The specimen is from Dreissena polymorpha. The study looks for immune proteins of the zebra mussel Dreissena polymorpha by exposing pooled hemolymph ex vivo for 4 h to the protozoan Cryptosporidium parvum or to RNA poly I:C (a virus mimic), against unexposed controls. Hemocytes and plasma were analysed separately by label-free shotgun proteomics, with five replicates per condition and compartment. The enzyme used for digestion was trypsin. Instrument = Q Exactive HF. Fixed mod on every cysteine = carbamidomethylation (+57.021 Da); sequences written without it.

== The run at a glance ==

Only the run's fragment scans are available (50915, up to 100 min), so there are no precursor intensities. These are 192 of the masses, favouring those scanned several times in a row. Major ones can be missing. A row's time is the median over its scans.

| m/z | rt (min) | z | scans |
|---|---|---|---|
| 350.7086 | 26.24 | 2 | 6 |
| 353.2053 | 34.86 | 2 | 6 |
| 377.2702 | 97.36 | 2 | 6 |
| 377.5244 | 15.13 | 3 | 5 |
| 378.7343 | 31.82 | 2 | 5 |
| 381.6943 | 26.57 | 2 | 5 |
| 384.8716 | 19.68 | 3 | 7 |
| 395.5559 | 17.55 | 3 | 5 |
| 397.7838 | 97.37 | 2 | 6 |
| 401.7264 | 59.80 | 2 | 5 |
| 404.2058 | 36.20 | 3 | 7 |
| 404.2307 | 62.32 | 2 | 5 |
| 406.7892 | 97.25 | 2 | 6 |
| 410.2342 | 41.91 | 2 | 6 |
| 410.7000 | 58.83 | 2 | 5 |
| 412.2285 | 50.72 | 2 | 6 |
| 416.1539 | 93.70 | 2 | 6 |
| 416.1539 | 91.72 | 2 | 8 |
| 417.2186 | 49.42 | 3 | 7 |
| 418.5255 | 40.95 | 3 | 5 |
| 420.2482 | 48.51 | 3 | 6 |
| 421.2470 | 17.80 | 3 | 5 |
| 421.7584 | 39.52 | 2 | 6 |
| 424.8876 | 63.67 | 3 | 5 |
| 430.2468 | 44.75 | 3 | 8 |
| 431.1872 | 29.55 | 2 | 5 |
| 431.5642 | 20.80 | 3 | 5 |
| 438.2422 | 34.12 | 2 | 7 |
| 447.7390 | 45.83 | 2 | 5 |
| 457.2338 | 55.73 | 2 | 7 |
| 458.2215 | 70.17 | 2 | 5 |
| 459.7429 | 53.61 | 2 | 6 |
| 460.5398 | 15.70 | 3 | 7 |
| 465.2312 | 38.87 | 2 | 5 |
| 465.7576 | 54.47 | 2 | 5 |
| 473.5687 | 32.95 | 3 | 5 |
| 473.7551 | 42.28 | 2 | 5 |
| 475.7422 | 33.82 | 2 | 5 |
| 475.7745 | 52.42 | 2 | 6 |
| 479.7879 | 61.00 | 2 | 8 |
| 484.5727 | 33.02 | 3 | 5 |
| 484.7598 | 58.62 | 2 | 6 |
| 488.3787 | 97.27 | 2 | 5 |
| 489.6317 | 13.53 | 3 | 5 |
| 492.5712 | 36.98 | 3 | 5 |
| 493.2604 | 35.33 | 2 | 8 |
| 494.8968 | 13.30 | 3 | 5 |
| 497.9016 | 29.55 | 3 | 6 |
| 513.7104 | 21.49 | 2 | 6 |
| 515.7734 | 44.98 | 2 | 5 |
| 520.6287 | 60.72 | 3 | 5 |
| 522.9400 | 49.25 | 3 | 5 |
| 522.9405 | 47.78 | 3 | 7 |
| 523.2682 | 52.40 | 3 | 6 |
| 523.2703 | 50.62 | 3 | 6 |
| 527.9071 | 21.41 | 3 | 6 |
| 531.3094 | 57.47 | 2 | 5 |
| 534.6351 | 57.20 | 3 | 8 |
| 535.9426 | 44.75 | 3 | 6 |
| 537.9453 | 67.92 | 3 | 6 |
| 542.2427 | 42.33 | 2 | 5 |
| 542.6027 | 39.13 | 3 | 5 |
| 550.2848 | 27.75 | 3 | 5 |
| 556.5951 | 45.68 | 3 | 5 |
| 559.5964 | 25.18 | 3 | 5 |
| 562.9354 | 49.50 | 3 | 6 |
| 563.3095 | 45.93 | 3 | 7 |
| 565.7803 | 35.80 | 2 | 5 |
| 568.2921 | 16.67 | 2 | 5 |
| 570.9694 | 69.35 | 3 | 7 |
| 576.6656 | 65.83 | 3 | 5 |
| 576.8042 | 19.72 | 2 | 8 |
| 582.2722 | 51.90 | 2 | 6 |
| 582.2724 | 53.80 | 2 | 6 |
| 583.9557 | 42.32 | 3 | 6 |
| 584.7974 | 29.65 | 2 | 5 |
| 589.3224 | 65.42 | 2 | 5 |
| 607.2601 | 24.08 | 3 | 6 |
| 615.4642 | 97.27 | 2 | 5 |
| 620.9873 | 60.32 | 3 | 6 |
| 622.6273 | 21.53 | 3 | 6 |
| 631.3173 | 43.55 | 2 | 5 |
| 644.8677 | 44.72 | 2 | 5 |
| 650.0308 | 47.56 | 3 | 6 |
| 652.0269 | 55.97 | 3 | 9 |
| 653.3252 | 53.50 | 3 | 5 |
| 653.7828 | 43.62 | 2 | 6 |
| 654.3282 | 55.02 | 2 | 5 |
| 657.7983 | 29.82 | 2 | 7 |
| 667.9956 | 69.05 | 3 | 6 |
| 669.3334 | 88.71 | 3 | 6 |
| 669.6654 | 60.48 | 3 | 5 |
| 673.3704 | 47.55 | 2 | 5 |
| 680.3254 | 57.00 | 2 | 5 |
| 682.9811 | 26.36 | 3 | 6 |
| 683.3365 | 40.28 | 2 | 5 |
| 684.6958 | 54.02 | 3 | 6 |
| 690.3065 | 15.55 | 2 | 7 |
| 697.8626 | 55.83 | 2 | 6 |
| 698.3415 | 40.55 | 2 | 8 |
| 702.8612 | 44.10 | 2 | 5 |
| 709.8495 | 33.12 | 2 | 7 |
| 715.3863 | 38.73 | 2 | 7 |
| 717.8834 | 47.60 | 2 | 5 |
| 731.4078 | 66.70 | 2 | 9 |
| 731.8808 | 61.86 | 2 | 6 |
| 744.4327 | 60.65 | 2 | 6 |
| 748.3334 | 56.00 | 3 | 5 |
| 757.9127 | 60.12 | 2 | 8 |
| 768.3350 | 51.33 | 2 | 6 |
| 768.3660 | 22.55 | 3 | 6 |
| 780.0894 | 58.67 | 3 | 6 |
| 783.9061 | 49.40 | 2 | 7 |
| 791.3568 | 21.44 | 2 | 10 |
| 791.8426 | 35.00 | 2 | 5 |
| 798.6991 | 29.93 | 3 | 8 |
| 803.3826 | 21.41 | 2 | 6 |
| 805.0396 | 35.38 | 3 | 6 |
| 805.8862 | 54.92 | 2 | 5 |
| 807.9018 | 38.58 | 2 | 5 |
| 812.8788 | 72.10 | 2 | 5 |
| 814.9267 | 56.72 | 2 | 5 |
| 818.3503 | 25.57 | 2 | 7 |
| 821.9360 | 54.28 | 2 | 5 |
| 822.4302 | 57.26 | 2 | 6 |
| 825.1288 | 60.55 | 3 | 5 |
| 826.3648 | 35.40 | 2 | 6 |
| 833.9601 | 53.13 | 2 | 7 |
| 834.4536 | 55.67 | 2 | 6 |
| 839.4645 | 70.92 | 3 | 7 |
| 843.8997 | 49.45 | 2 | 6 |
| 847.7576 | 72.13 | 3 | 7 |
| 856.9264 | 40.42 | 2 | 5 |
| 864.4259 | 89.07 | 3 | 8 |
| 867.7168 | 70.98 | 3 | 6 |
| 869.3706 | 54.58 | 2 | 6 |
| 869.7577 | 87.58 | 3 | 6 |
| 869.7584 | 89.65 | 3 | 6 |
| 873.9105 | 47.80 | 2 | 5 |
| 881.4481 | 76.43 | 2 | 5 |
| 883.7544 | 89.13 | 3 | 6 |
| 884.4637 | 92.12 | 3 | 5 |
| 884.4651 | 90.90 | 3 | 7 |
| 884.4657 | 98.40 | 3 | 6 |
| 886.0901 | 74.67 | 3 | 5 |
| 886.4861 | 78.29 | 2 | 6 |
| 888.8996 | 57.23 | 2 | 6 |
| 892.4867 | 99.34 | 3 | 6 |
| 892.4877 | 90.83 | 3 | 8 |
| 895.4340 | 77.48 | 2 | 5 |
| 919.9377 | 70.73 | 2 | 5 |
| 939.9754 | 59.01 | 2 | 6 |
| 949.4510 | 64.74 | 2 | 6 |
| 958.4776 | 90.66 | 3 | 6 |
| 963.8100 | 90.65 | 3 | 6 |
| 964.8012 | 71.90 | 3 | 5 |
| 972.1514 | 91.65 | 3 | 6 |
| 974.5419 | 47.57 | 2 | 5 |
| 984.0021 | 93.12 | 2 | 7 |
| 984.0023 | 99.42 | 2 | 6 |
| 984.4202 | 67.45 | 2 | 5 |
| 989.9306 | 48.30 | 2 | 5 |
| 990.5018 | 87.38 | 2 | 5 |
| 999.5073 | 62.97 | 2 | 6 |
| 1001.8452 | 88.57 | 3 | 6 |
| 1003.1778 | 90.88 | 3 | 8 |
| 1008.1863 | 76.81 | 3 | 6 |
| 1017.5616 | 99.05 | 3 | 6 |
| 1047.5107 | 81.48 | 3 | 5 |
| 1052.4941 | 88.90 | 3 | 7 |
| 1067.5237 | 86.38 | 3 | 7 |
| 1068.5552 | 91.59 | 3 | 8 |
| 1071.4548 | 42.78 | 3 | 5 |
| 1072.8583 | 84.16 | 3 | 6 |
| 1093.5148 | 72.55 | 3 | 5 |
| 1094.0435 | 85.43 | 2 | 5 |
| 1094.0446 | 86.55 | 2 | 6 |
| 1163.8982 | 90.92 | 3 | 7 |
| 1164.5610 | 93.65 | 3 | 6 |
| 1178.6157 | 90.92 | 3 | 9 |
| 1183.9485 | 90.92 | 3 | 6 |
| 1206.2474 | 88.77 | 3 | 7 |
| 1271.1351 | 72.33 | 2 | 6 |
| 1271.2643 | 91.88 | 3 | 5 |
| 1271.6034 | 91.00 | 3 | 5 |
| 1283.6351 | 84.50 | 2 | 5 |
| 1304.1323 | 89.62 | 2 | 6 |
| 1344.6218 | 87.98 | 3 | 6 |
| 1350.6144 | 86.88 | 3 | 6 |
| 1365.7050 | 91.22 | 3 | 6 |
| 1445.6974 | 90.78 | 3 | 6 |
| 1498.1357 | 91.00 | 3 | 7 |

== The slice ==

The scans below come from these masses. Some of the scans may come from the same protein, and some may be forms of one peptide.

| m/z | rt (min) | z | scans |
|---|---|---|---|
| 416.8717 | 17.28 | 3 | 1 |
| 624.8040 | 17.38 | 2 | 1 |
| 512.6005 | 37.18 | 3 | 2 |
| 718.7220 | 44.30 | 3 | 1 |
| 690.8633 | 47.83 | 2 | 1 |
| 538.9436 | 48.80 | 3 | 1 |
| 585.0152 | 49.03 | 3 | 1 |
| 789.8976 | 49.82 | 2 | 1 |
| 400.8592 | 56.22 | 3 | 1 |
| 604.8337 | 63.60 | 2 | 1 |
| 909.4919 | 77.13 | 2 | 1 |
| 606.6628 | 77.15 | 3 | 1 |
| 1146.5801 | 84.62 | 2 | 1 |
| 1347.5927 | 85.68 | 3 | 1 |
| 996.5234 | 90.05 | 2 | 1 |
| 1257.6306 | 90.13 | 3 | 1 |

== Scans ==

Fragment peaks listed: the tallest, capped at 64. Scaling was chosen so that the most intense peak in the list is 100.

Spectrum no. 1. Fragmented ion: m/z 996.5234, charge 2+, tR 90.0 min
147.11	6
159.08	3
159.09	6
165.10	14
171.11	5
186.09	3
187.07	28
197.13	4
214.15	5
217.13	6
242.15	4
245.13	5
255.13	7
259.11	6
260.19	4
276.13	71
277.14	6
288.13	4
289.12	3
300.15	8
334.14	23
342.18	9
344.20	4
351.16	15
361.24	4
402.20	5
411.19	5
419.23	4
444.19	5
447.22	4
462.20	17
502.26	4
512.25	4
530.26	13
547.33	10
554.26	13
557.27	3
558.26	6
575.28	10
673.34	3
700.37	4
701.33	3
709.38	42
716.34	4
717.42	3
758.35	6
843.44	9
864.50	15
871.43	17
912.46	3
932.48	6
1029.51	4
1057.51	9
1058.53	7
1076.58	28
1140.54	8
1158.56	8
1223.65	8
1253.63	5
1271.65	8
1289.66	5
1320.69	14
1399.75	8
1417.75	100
Matches:
  GQFEIPPFPDFGLWTIK: 75%
Peak identities: 147.11 [y1]; 159.09 [imm W]; 171.11 [int(GL)]; 186.09 [b2]; 217.13 [int(PF-CO)]; 245.13 [int(PF)]; 260.19 [y2]; 276.13 [int(QF)]; 288.13 [int(WT)]; 342.18 [int(PPF)]; 361.24 [y3]; 444.19 [b4-H2O]; 462.20 [b4]; 530.26 [int(PDFGL)]; 547.33 [y4]; 554.26 [int(PPFPD)]; 557.27 [b5-H2O]; 558.26 [b5-NH3]; 575.28 [b5]; 700.37 [y12-H2O++]; 701.33 [int(PPFPDF)]; 709.38 [y12++]; 716.34 [int(PDFGLW)]; 717.42 [y6]; 864.50 [y7]; 1076.58 [y9]; 1223.65 [y10]; 1320.69 [y11]; 1399.75 [y12-H2O]; 1417.75 [y12]

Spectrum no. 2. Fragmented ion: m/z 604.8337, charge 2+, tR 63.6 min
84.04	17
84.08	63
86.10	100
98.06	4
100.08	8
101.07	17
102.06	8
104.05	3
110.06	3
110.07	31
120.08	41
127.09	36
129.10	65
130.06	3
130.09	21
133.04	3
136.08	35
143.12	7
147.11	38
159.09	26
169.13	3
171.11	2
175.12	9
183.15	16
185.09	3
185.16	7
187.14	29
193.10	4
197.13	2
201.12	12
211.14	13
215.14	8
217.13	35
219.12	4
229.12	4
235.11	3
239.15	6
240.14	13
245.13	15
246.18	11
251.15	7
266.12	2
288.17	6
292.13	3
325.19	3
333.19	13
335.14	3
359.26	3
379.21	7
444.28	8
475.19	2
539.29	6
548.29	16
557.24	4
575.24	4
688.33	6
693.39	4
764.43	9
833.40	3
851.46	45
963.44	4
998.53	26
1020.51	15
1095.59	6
Matches:
  LPFSANGYLVK: 90%
Protein: MIB/HERC2 domain-containing protein (DPMN_061406, A0A9D4C7D6)
Peak identities: 84.08 [imm K-NH3]; 86.10 [imm L/I]; 120.08 [imm F]; 129.10 [y1-H2O]; 130.09 [y1-NH3]; 136.08 [imm Y]; 147.11 [y1]; 183.15 [a2]; 211.14 [b2]; 217.13 [int(PF-CO)]; 235.11 [int(FS)]; 245.13 [int(PF)]; 246.18 [y2]; 335.14 [int(NGY)]; 359.26 [y3]; 539.29 [y10-H2O++]; 548.29 [y10++]; 693.39 [y6]; 764.43 [y7]; 851.46 [y8]; 998.53 [y9]; 1095.59 [y10]

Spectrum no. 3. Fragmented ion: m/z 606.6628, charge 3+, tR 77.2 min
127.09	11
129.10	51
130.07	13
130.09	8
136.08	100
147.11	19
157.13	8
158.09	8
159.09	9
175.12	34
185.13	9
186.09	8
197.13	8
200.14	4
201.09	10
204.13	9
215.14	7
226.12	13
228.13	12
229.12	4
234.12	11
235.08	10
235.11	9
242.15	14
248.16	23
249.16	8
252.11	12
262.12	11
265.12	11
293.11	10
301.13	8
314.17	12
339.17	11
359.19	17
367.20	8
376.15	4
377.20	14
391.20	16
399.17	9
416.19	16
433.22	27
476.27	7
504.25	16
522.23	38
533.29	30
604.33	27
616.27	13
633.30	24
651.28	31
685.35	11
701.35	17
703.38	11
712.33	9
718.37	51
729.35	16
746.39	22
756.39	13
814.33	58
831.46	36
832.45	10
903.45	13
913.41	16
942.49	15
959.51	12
Matches:
  NFK(carb)AELLQLNAGVETK: 90%
Protein: MIB/HERC2 domain-containing protein (DPMN_061406, A0A9D4C7D6)
Peak identities: 129.10 [y1-H2O]; 130.09 [y1-NH3]; 147.11 [y1]; 228.13 [int(AGV)]; 234.12 [a2]; 248.16 [y2]; 262.12 [b2]; 314.17 [int(AEL)]; 359.19 [y3-H2O]; 377.20 [y3]; 416.19 [b3-NH3]; 433.22 [b3]; 476.27 [y4]; 504.25 [b4]; 533.29 [y5]; 604.33 [y6]; 616.27 [b5-NH3]; 633.30 [b5]; 701.35 [y7-NH3]; 718.37 [y7]; 729.35 [b6-NH3]; 746.39 [b6]; 831.46 [y8]; 942.49 [y9-NH3]; 959.51 [y9]

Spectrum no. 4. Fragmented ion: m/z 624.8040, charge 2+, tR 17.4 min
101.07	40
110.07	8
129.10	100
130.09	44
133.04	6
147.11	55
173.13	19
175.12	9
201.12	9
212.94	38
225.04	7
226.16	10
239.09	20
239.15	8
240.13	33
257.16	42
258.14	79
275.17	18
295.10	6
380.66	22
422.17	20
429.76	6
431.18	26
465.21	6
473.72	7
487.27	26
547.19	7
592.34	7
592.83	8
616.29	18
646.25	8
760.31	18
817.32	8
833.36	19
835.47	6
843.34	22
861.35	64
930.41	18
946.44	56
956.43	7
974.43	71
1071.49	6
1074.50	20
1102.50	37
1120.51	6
Matches:
  CDDRVNTLQK: 99%
Protein: MIB/HERC2 domain-containing protein (DPMN_061406, A0A9D4C7D6)
Peak identities: 101.07 [imm Q]; 129.10 [y1-H2O]; 130.09 [y1-NH3]; 133.04 [a1]; 147.11 [y1]; 257.16 [y2-H2O]; 258.14 [y2-NH3]; 275.17 [y2]; 380.66 [b6++]; 422.17 [b7-H2O++]; 429.76 [y7++]; 431.18 [b7++]; 487.27 [y8++]; 547.19 [b4]; 616.29 [prec-NH3++]; 646.25 [b5]; 760.31 [b6]; 833.36 [a7]; 843.34 [b7-H2O]; 861.35 [b7]; 946.44 [a8]; 956.43 [b8-H2O]; 974.43 [b8]; 1074.50 [a9]; 1102.50 [b9]

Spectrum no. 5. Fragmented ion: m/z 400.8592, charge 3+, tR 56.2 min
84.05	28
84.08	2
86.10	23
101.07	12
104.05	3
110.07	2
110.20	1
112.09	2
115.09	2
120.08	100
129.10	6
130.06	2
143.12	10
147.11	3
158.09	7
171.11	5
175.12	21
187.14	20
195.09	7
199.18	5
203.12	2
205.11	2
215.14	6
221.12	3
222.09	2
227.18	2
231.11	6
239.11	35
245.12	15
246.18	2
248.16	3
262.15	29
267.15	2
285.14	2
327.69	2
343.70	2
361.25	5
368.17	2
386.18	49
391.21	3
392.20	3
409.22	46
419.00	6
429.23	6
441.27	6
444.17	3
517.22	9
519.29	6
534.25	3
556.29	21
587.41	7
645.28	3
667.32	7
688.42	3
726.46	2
Matches:
  THFMQFFSR: 99%
Protein: MOB kinase activator 3B (DPMN_001549, A0A9D4MJI6)
Peak identities: 84.05 [imm Q-NH3]; 101.07 [imm Q]; 104.05 [imm M]; 110.07 [imm H]; 112.09 [imm R-NH3]; 120.08 [imm F]; 158.09 [y1-NH3]; 175.12 [y1]; 205.11 [y3++]; 239.11 [b2]; 245.12 [y2-NH3]; 262.15 [y2]; 285.14 [int(HF)]; 368.17 [b3-H2O]; 386.18 [b3]; 391.21 [y3-H2O]; 392.20 [y3-NH3]; 409.22 [y3]; 517.22 [b4]; 556.29 [y4]; 645.28 [b5]; 667.32 [y5-NH3]

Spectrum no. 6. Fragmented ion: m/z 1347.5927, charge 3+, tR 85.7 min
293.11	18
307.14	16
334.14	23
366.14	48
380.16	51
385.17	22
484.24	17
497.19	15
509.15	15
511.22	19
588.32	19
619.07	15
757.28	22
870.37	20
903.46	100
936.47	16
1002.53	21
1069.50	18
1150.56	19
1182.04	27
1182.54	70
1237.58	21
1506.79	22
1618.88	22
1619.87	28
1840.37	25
Matches: unknown

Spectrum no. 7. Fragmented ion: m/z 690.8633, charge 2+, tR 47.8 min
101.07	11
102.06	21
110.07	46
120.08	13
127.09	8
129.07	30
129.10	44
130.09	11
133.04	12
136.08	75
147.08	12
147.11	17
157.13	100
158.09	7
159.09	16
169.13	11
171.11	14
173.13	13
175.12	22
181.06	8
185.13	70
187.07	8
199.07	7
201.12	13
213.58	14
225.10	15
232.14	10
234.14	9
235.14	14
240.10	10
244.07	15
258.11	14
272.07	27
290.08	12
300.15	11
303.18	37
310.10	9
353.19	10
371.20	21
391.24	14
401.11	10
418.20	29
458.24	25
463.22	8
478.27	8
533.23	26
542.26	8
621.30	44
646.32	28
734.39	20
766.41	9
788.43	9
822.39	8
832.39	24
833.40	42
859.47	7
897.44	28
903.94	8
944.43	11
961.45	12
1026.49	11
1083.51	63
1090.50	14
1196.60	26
Matches:
  AIIGEYIYSHSK: 99%
Protein: Integrin beta (DPMN_058430, A0A9D4C1R3)
Peak identities: 102.06 [imm E]; 110.07 [imm H]; 129.10 [y1-H2O]; 130.09 [y1-NH3]; 136.08 [imm Y]; 147.11 [y1]; 157.13 [a2]; 171.11 [int(IG)]; 185.13 [b2]; 187.07 [int(GE)]; 225.10 [int(SH)]; 234.14 [y2]; 300.15 [int(IGE)]; 353.19 [y3-H2O]; 371.20 [y3]; 458.24 [y4]; 463.22 [int(IGEY)]; 542.26 [y9++]; 621.30 [y5]; 734.39 [y6]; 897.44 [y7]; 1026.49 [y8]; 1083.51 [y9]; 1196.60 [y10]
Probable co-eluting peptide: ECEQWLDDAGR, 2+, precursor 689.79. Ions: 175.12 [y1]; 232.14 [y2]; 290.08 [b2]; 303.18 [y3]; 418.20 [y4]; 533.23 [y5]; 646.32 [y6]; 832.39 [y7]

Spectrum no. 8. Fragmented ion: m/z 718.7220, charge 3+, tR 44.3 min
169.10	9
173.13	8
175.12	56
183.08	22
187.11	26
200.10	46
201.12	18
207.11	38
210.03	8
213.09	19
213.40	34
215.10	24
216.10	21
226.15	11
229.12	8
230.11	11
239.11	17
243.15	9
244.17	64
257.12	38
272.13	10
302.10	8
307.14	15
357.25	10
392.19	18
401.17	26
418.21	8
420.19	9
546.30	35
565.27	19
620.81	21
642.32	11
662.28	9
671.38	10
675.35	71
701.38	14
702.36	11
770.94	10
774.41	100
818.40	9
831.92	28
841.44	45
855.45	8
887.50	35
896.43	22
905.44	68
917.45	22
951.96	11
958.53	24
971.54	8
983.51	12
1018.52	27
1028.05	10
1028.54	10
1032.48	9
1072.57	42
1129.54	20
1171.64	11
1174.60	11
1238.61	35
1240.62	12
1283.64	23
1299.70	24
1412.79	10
Matches:
  VDGEVNKLQVNALVEKNER: 99%
Protein: MIB/HERC2 domain-containing protein (DPMN_061406, A0A9D4C7D6)
Peak identities: 175.12 [y1]; 187.11 [a2]; 215.10 [b2]; 272.13 [b3]; 302.10 [int(DGE)]; 401.17 [b4]; 418.21 [y3]; 546.30 [y4]; 675.35 [y5]; 770.94 [y13++]; 774.41 [y6]; 855.45 [b8]; 887.50 [y7]; 958.53 [y8]; 983.51 [b9]; 1028.05 [y18++]; 1072.57 [y9]; 1171.64 [y10]; 1299.70 [y11]; 1412.79 [y12]

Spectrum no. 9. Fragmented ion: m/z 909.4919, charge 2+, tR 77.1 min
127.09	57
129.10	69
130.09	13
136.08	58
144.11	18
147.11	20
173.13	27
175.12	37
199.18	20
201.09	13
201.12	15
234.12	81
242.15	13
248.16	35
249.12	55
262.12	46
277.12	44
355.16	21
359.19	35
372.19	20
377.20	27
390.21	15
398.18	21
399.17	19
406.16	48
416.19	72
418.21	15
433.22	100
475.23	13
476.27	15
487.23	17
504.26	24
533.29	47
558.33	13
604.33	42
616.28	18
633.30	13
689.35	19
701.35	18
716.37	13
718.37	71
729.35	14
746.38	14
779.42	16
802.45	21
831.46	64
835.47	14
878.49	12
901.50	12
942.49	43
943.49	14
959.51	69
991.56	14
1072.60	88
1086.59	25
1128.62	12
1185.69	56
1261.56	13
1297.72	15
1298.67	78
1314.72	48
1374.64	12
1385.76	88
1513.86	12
The same neutral mass as scan 3, in a different charge state and at about the same time. The peaks in common include scan 3's y2, y3, y4, y5, y6, y7, y8 and y9.
Matches:
  NFK(carb)AELLQLNAGVETK: 90%
Protein: MIB/HERC2 domain-containing protein (DPMN_061406, A0A9D4C7D6)
Peak identities: 129.10 [y1-H2O]; 130.09 [y1-NH3]; 147.11 [y1]; 201.09 [int(AE)]; 234.12 [a2]; 242.15 [int(LQ)]; 248.16 [y2]; 262.12 [b2]; 359.19 [y3-H2O]; 377.20 [y3]; 390.21 [int(FK(carb)A)]; 416.19 [b3-NH3]; 433.22 [b3]; 476.27 [y4]; 487.23 [b4-NH3]; 504.26 [b4]; 533.29 [y5]; 604.33 [y6]; 616.28 [b5-NH3]; 633.30 [b5]; 701.35 [y7-NH3]; 718.37 [y7]; 729.35 [b6-NH3]; 746.38 [b6]; 831.46 [y8]; 942.49 [y9-NH3]; 959.51 [y9]; 1072.60 [y10]; 1185.69 [y11]; 1314.72 [y12]; 1385.76 [y13]

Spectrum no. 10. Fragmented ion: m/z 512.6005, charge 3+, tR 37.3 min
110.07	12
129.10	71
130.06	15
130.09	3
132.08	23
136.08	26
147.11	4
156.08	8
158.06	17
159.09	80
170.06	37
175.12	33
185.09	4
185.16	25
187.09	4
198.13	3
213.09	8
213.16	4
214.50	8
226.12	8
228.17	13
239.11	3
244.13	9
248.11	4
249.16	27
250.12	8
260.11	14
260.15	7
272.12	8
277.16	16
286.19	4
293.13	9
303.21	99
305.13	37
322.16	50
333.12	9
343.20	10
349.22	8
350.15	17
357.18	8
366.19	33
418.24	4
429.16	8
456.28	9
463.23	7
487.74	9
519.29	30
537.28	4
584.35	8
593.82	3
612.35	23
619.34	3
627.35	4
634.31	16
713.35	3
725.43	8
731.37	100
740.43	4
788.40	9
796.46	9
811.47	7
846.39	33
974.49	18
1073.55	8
Matches:
  WYIVKDPDTDKR: 99%
Protein: Secreted protein (DPMN_039099, A0A9D4RNV3)
Peak identities: 136.08 [imm Y]; 159.09 [imm W]; 175.12 [y1]; 185.09 [int(DP-CO)]; 185.16 [int(IV-CO)]; 213.09 [int(DP)]; 213.16 [int(IV)]; 228.17 [int(VK)]; 244.13 [int(KD)]; 260.15 [y4++]; 286.19 [y2-NH3]; 303.21 [y2]; 322.16 [a2]; 343.20 [int(VKD)]; 350.15 [b2]; 357.18 [y6-H2O++]; 366.19 [y6++]; 418.24 [y3]; 429.16 [int(DPDT)]; 456.28 [int(IVKD)]; 463.23 [b3]; 487.74 [y8++]; 519.29 [y4]; 537.28 [y9++]; 593.82 [y10++]; 634.31 [y5]; 713.35 [y6-H2O]; 731.37 [y6]; 788.40 [b6-NH3]; 846.39 [y7]; 974.49 [y8]; 1073.55 [y9]

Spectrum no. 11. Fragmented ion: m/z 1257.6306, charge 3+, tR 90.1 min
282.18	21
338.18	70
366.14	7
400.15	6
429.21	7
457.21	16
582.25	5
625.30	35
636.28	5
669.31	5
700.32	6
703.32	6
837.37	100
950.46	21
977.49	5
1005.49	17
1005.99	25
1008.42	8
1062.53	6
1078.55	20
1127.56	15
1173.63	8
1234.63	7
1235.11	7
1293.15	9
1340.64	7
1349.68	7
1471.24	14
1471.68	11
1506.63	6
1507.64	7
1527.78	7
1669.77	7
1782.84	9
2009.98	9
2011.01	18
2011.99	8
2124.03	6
Matches:
  VTVSDNTLDELDTIMIGGILNSQFDKIPDTADYR as its M+1 isotope: 85%
  VTVSDN(deam)TLDELDTIMIGGILNSQFDKIPDTADYR: 5%
The extra dalton could be deamidation or an isotope peak.
Protein: Neurexin (DPMN_039745, A0A9D4CVD1)
Peak identities, assuming the first: 282.18 [b3-H2O]; 338.18 [y2]; 625.30 [y5]; 700.32 [b7-NH3]; 837.37 [y7]; 950.46 [y8]; 1005.49 [y18++]; 1005.99 [y18++ isotope]; 1078.55 [y9]; 1127.56 [y20++]; 1234.63 [y22++]; 1340.64 [y11]; 1669.77 [y14]; 1782.84 [y15]; 2009.98 [y18]

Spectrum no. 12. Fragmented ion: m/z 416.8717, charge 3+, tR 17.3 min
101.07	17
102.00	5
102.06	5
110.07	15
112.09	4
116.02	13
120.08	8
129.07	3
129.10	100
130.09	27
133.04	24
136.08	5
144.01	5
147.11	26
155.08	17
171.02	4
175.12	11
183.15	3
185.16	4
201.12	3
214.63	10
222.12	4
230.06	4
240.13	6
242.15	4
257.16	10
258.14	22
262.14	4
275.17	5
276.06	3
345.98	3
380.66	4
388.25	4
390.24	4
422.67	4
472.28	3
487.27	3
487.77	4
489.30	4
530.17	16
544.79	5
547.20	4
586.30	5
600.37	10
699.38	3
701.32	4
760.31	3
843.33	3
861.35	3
The same neutral mass as scan 4, at another charge and at about the same time. Recurring here: scan 4's b4, b6, b6++, b7, y1, y2 and y8++.
Matches:
  CDDRVNTLQK: 99%
Protein: MIB/HERC2 domain-containing protein (DPMN_061406, A0A9D4C7D6)
Peak identities: 101.07 [imm Q]; 112.09 [imm R-NH3]; 129.10 [y1-H2O]; 130.09 [y1-NH3]; 133.04 [a1]; 147.11 [y1]; 257.16 [y2-H2O]; 258.14 [y2-NH3]; 275.17 [y2]; 276.06 [b2]; 380.66 [b6++]; 388.25 [y3]; 422.67 [b7-NH3++]; 472.28 [y4-NH3]; 487.27 [y8++]; 487.77 [y8++ isotope]; 489.30 [y4]; 530.17 [b4-NH3]; 544.79 [y9++]; 547.20 [b4]; 760.31 [b6]; 843.33 [b7-H2O]; 861.35 [b7]

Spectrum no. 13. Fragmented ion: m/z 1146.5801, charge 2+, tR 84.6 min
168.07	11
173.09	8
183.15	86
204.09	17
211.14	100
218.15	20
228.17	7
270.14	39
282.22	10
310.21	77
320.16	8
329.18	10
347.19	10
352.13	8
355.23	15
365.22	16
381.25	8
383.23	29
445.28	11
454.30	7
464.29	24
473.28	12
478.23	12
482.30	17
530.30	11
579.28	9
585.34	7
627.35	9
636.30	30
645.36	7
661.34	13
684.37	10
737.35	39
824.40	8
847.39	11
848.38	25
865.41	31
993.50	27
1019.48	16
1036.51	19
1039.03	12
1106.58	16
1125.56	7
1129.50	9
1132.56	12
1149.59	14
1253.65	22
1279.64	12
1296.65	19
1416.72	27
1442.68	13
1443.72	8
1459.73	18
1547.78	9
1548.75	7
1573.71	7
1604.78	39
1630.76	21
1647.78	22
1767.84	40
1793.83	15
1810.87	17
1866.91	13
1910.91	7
Matches: none found

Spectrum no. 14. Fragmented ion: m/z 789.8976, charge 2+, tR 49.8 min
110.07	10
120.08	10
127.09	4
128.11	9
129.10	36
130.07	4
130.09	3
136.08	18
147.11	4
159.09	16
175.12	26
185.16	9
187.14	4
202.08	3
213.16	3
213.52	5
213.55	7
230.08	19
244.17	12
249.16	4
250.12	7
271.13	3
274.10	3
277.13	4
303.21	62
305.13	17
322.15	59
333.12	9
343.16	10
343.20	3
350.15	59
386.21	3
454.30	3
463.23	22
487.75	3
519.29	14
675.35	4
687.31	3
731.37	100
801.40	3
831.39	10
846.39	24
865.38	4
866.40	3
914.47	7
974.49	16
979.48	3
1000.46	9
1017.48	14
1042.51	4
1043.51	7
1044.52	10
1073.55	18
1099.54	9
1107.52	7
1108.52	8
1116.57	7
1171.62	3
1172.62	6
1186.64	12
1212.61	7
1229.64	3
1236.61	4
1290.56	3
Matches: no confident match

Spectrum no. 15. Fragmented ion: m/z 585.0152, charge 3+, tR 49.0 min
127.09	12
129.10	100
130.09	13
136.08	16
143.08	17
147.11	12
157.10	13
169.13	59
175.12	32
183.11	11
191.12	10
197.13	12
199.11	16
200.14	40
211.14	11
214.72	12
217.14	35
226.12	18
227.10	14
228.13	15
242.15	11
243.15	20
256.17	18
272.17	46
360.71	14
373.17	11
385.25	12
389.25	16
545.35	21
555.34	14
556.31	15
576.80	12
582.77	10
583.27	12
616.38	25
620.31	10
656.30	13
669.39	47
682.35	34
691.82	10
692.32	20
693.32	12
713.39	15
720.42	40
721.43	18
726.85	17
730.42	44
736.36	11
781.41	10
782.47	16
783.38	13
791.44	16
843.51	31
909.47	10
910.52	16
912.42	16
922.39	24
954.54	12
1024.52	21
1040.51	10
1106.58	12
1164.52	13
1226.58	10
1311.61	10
Matches:
  NLKAELLQLNAGVNKK: 99%
Protein: MIB/HERC2 domain-containing protein (DPMN_061406, A0A9D4C7D6)
Peak identities: 129.10 [y1-H2O]; 130.09 [y1-NH3]; 147.11 [y1]; 200.14 [a2]; 228.13 [b2]; 389.25 [y3]; 545.35 [y5]; 556.31 [b5]; 616.38 [y6]; 669.39 [b6]; 713.39 [y7-NH3]; 730.42 [y7]; 782.47 [b7]; 843.51 [y8]; 910.52 [b8]; 954.54 [y9-NH3]
Probable co-eluting peptide: STLPEADKEYNSIMR, 3+, precursor 585.29. Ions: 175.12 [y1]; 620.31 [y5]; 783.38 [y6]; 912.42 [y7]; 1040.51 [y8]; 1226.58 [y10]

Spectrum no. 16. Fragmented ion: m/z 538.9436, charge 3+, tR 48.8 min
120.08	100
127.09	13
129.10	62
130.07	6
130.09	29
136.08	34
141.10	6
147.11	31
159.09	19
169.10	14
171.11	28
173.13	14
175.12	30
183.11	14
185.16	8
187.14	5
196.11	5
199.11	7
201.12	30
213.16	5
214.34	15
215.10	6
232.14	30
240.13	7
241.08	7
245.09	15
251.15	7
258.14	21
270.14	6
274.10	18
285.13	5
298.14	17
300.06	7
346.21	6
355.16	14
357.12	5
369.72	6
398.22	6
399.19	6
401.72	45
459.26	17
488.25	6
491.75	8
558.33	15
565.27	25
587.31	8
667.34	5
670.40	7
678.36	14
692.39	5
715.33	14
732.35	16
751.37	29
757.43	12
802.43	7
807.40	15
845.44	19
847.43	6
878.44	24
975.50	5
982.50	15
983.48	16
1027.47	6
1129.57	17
Matches:
  IGDTVFHLQEEAQK: 99%
Protein: Neurexin (DPMN_039745, A0A9D4CVD1)
Peak identities: 120.08 [imm F]; 129.10 [y1-H2O]; 130.09 [y1-NH3]; 147.11 [y1]; 171.11 [b2]; 258.14 [a3]; 274.10 [int(GDT)]; 346.21 [y3]; 398.22 [int(FHL)]; 491.75 [y8++]; 715.33 [y6-NH3]; 732.35 [y6]; 751.37 [y13++]; 845.44 [y7]; 982.50 [y8]; 1129.57 [y9]

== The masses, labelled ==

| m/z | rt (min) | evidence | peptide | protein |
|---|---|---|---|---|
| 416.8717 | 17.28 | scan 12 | CDDRVNTLQK | MIB/HERC2 domain-containing protein (A0A9D4C7D6) |
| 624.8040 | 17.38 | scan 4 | CDDRVNTLQK | MIB/HERC2 domain-containing protein (A0A9D4C7D6) |
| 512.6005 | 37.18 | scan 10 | WYIVKDPDTDKR | Secreted protein (A0A9D4RNV3) |
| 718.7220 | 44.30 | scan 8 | VDGEVNKLQVNALVEKNER | MIB/HERC2 domain-containing protein (A0A9D4C7D6) |
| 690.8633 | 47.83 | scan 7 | AIIGEYIYSHSK | Integrin beta (A0A9D4C1R3) |
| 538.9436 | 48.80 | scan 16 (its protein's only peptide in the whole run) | IGDTVFHLQEEAQK | Neurexin (A0A9D4CVD1) (rests on one peptide) |
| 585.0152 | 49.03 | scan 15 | NLKAELLQLNAGVNKK | MIB/HERC2 domain-containing protein (A0A9D4C7D6) |
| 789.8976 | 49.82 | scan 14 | unlabelled | - |
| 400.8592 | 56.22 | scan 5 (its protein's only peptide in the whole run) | THFMQFFSR | MOB kinase activator 3B (A0A9D4MJI6) (rests on one peptide) |
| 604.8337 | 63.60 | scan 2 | LPFSANGYLVK | MIB/HERC2 domain-containing protein (A0A9D4C7D6) |
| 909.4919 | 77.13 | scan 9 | NFK(carb)AELLQLNAGVETK | MIB/HERC2 domain-containing protein (A0A9D4C7D6) |
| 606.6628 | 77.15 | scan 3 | NFK(carb)AELLQLNAGVETK | MIB/HERC2 domain-containing protein (A0A9D4C7D6) |
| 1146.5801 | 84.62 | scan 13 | unlabelled | - |
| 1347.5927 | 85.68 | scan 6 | unlabelled | - |
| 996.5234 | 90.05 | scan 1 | GQFEIPPFPDFGLWTIK (uncertain) | - |
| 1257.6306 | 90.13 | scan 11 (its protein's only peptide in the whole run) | VTVSDNTLDELDTIMIGGILNSQFDKIPDTADYR as its M+1 isotope | Neurexin (A0A9D4CVD1) (rests on one peptide) |

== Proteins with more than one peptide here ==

- Scans 2, 3, 4, 8, 9, 12 and 15: 5 peptides of MIB/HERC2 domain-containing protein (DPMN_061406, A0A9D4C7D6). These scans cover residues 231-256, 305-323, 329-344 and 384-394 of its 471 residues.
- Scans 11 and 16: 2 peptides of Neurexin (DPMN_039745, A0A9D4CVD1). These scans cover residues 446-459 and 644-677 of its 1164 residues.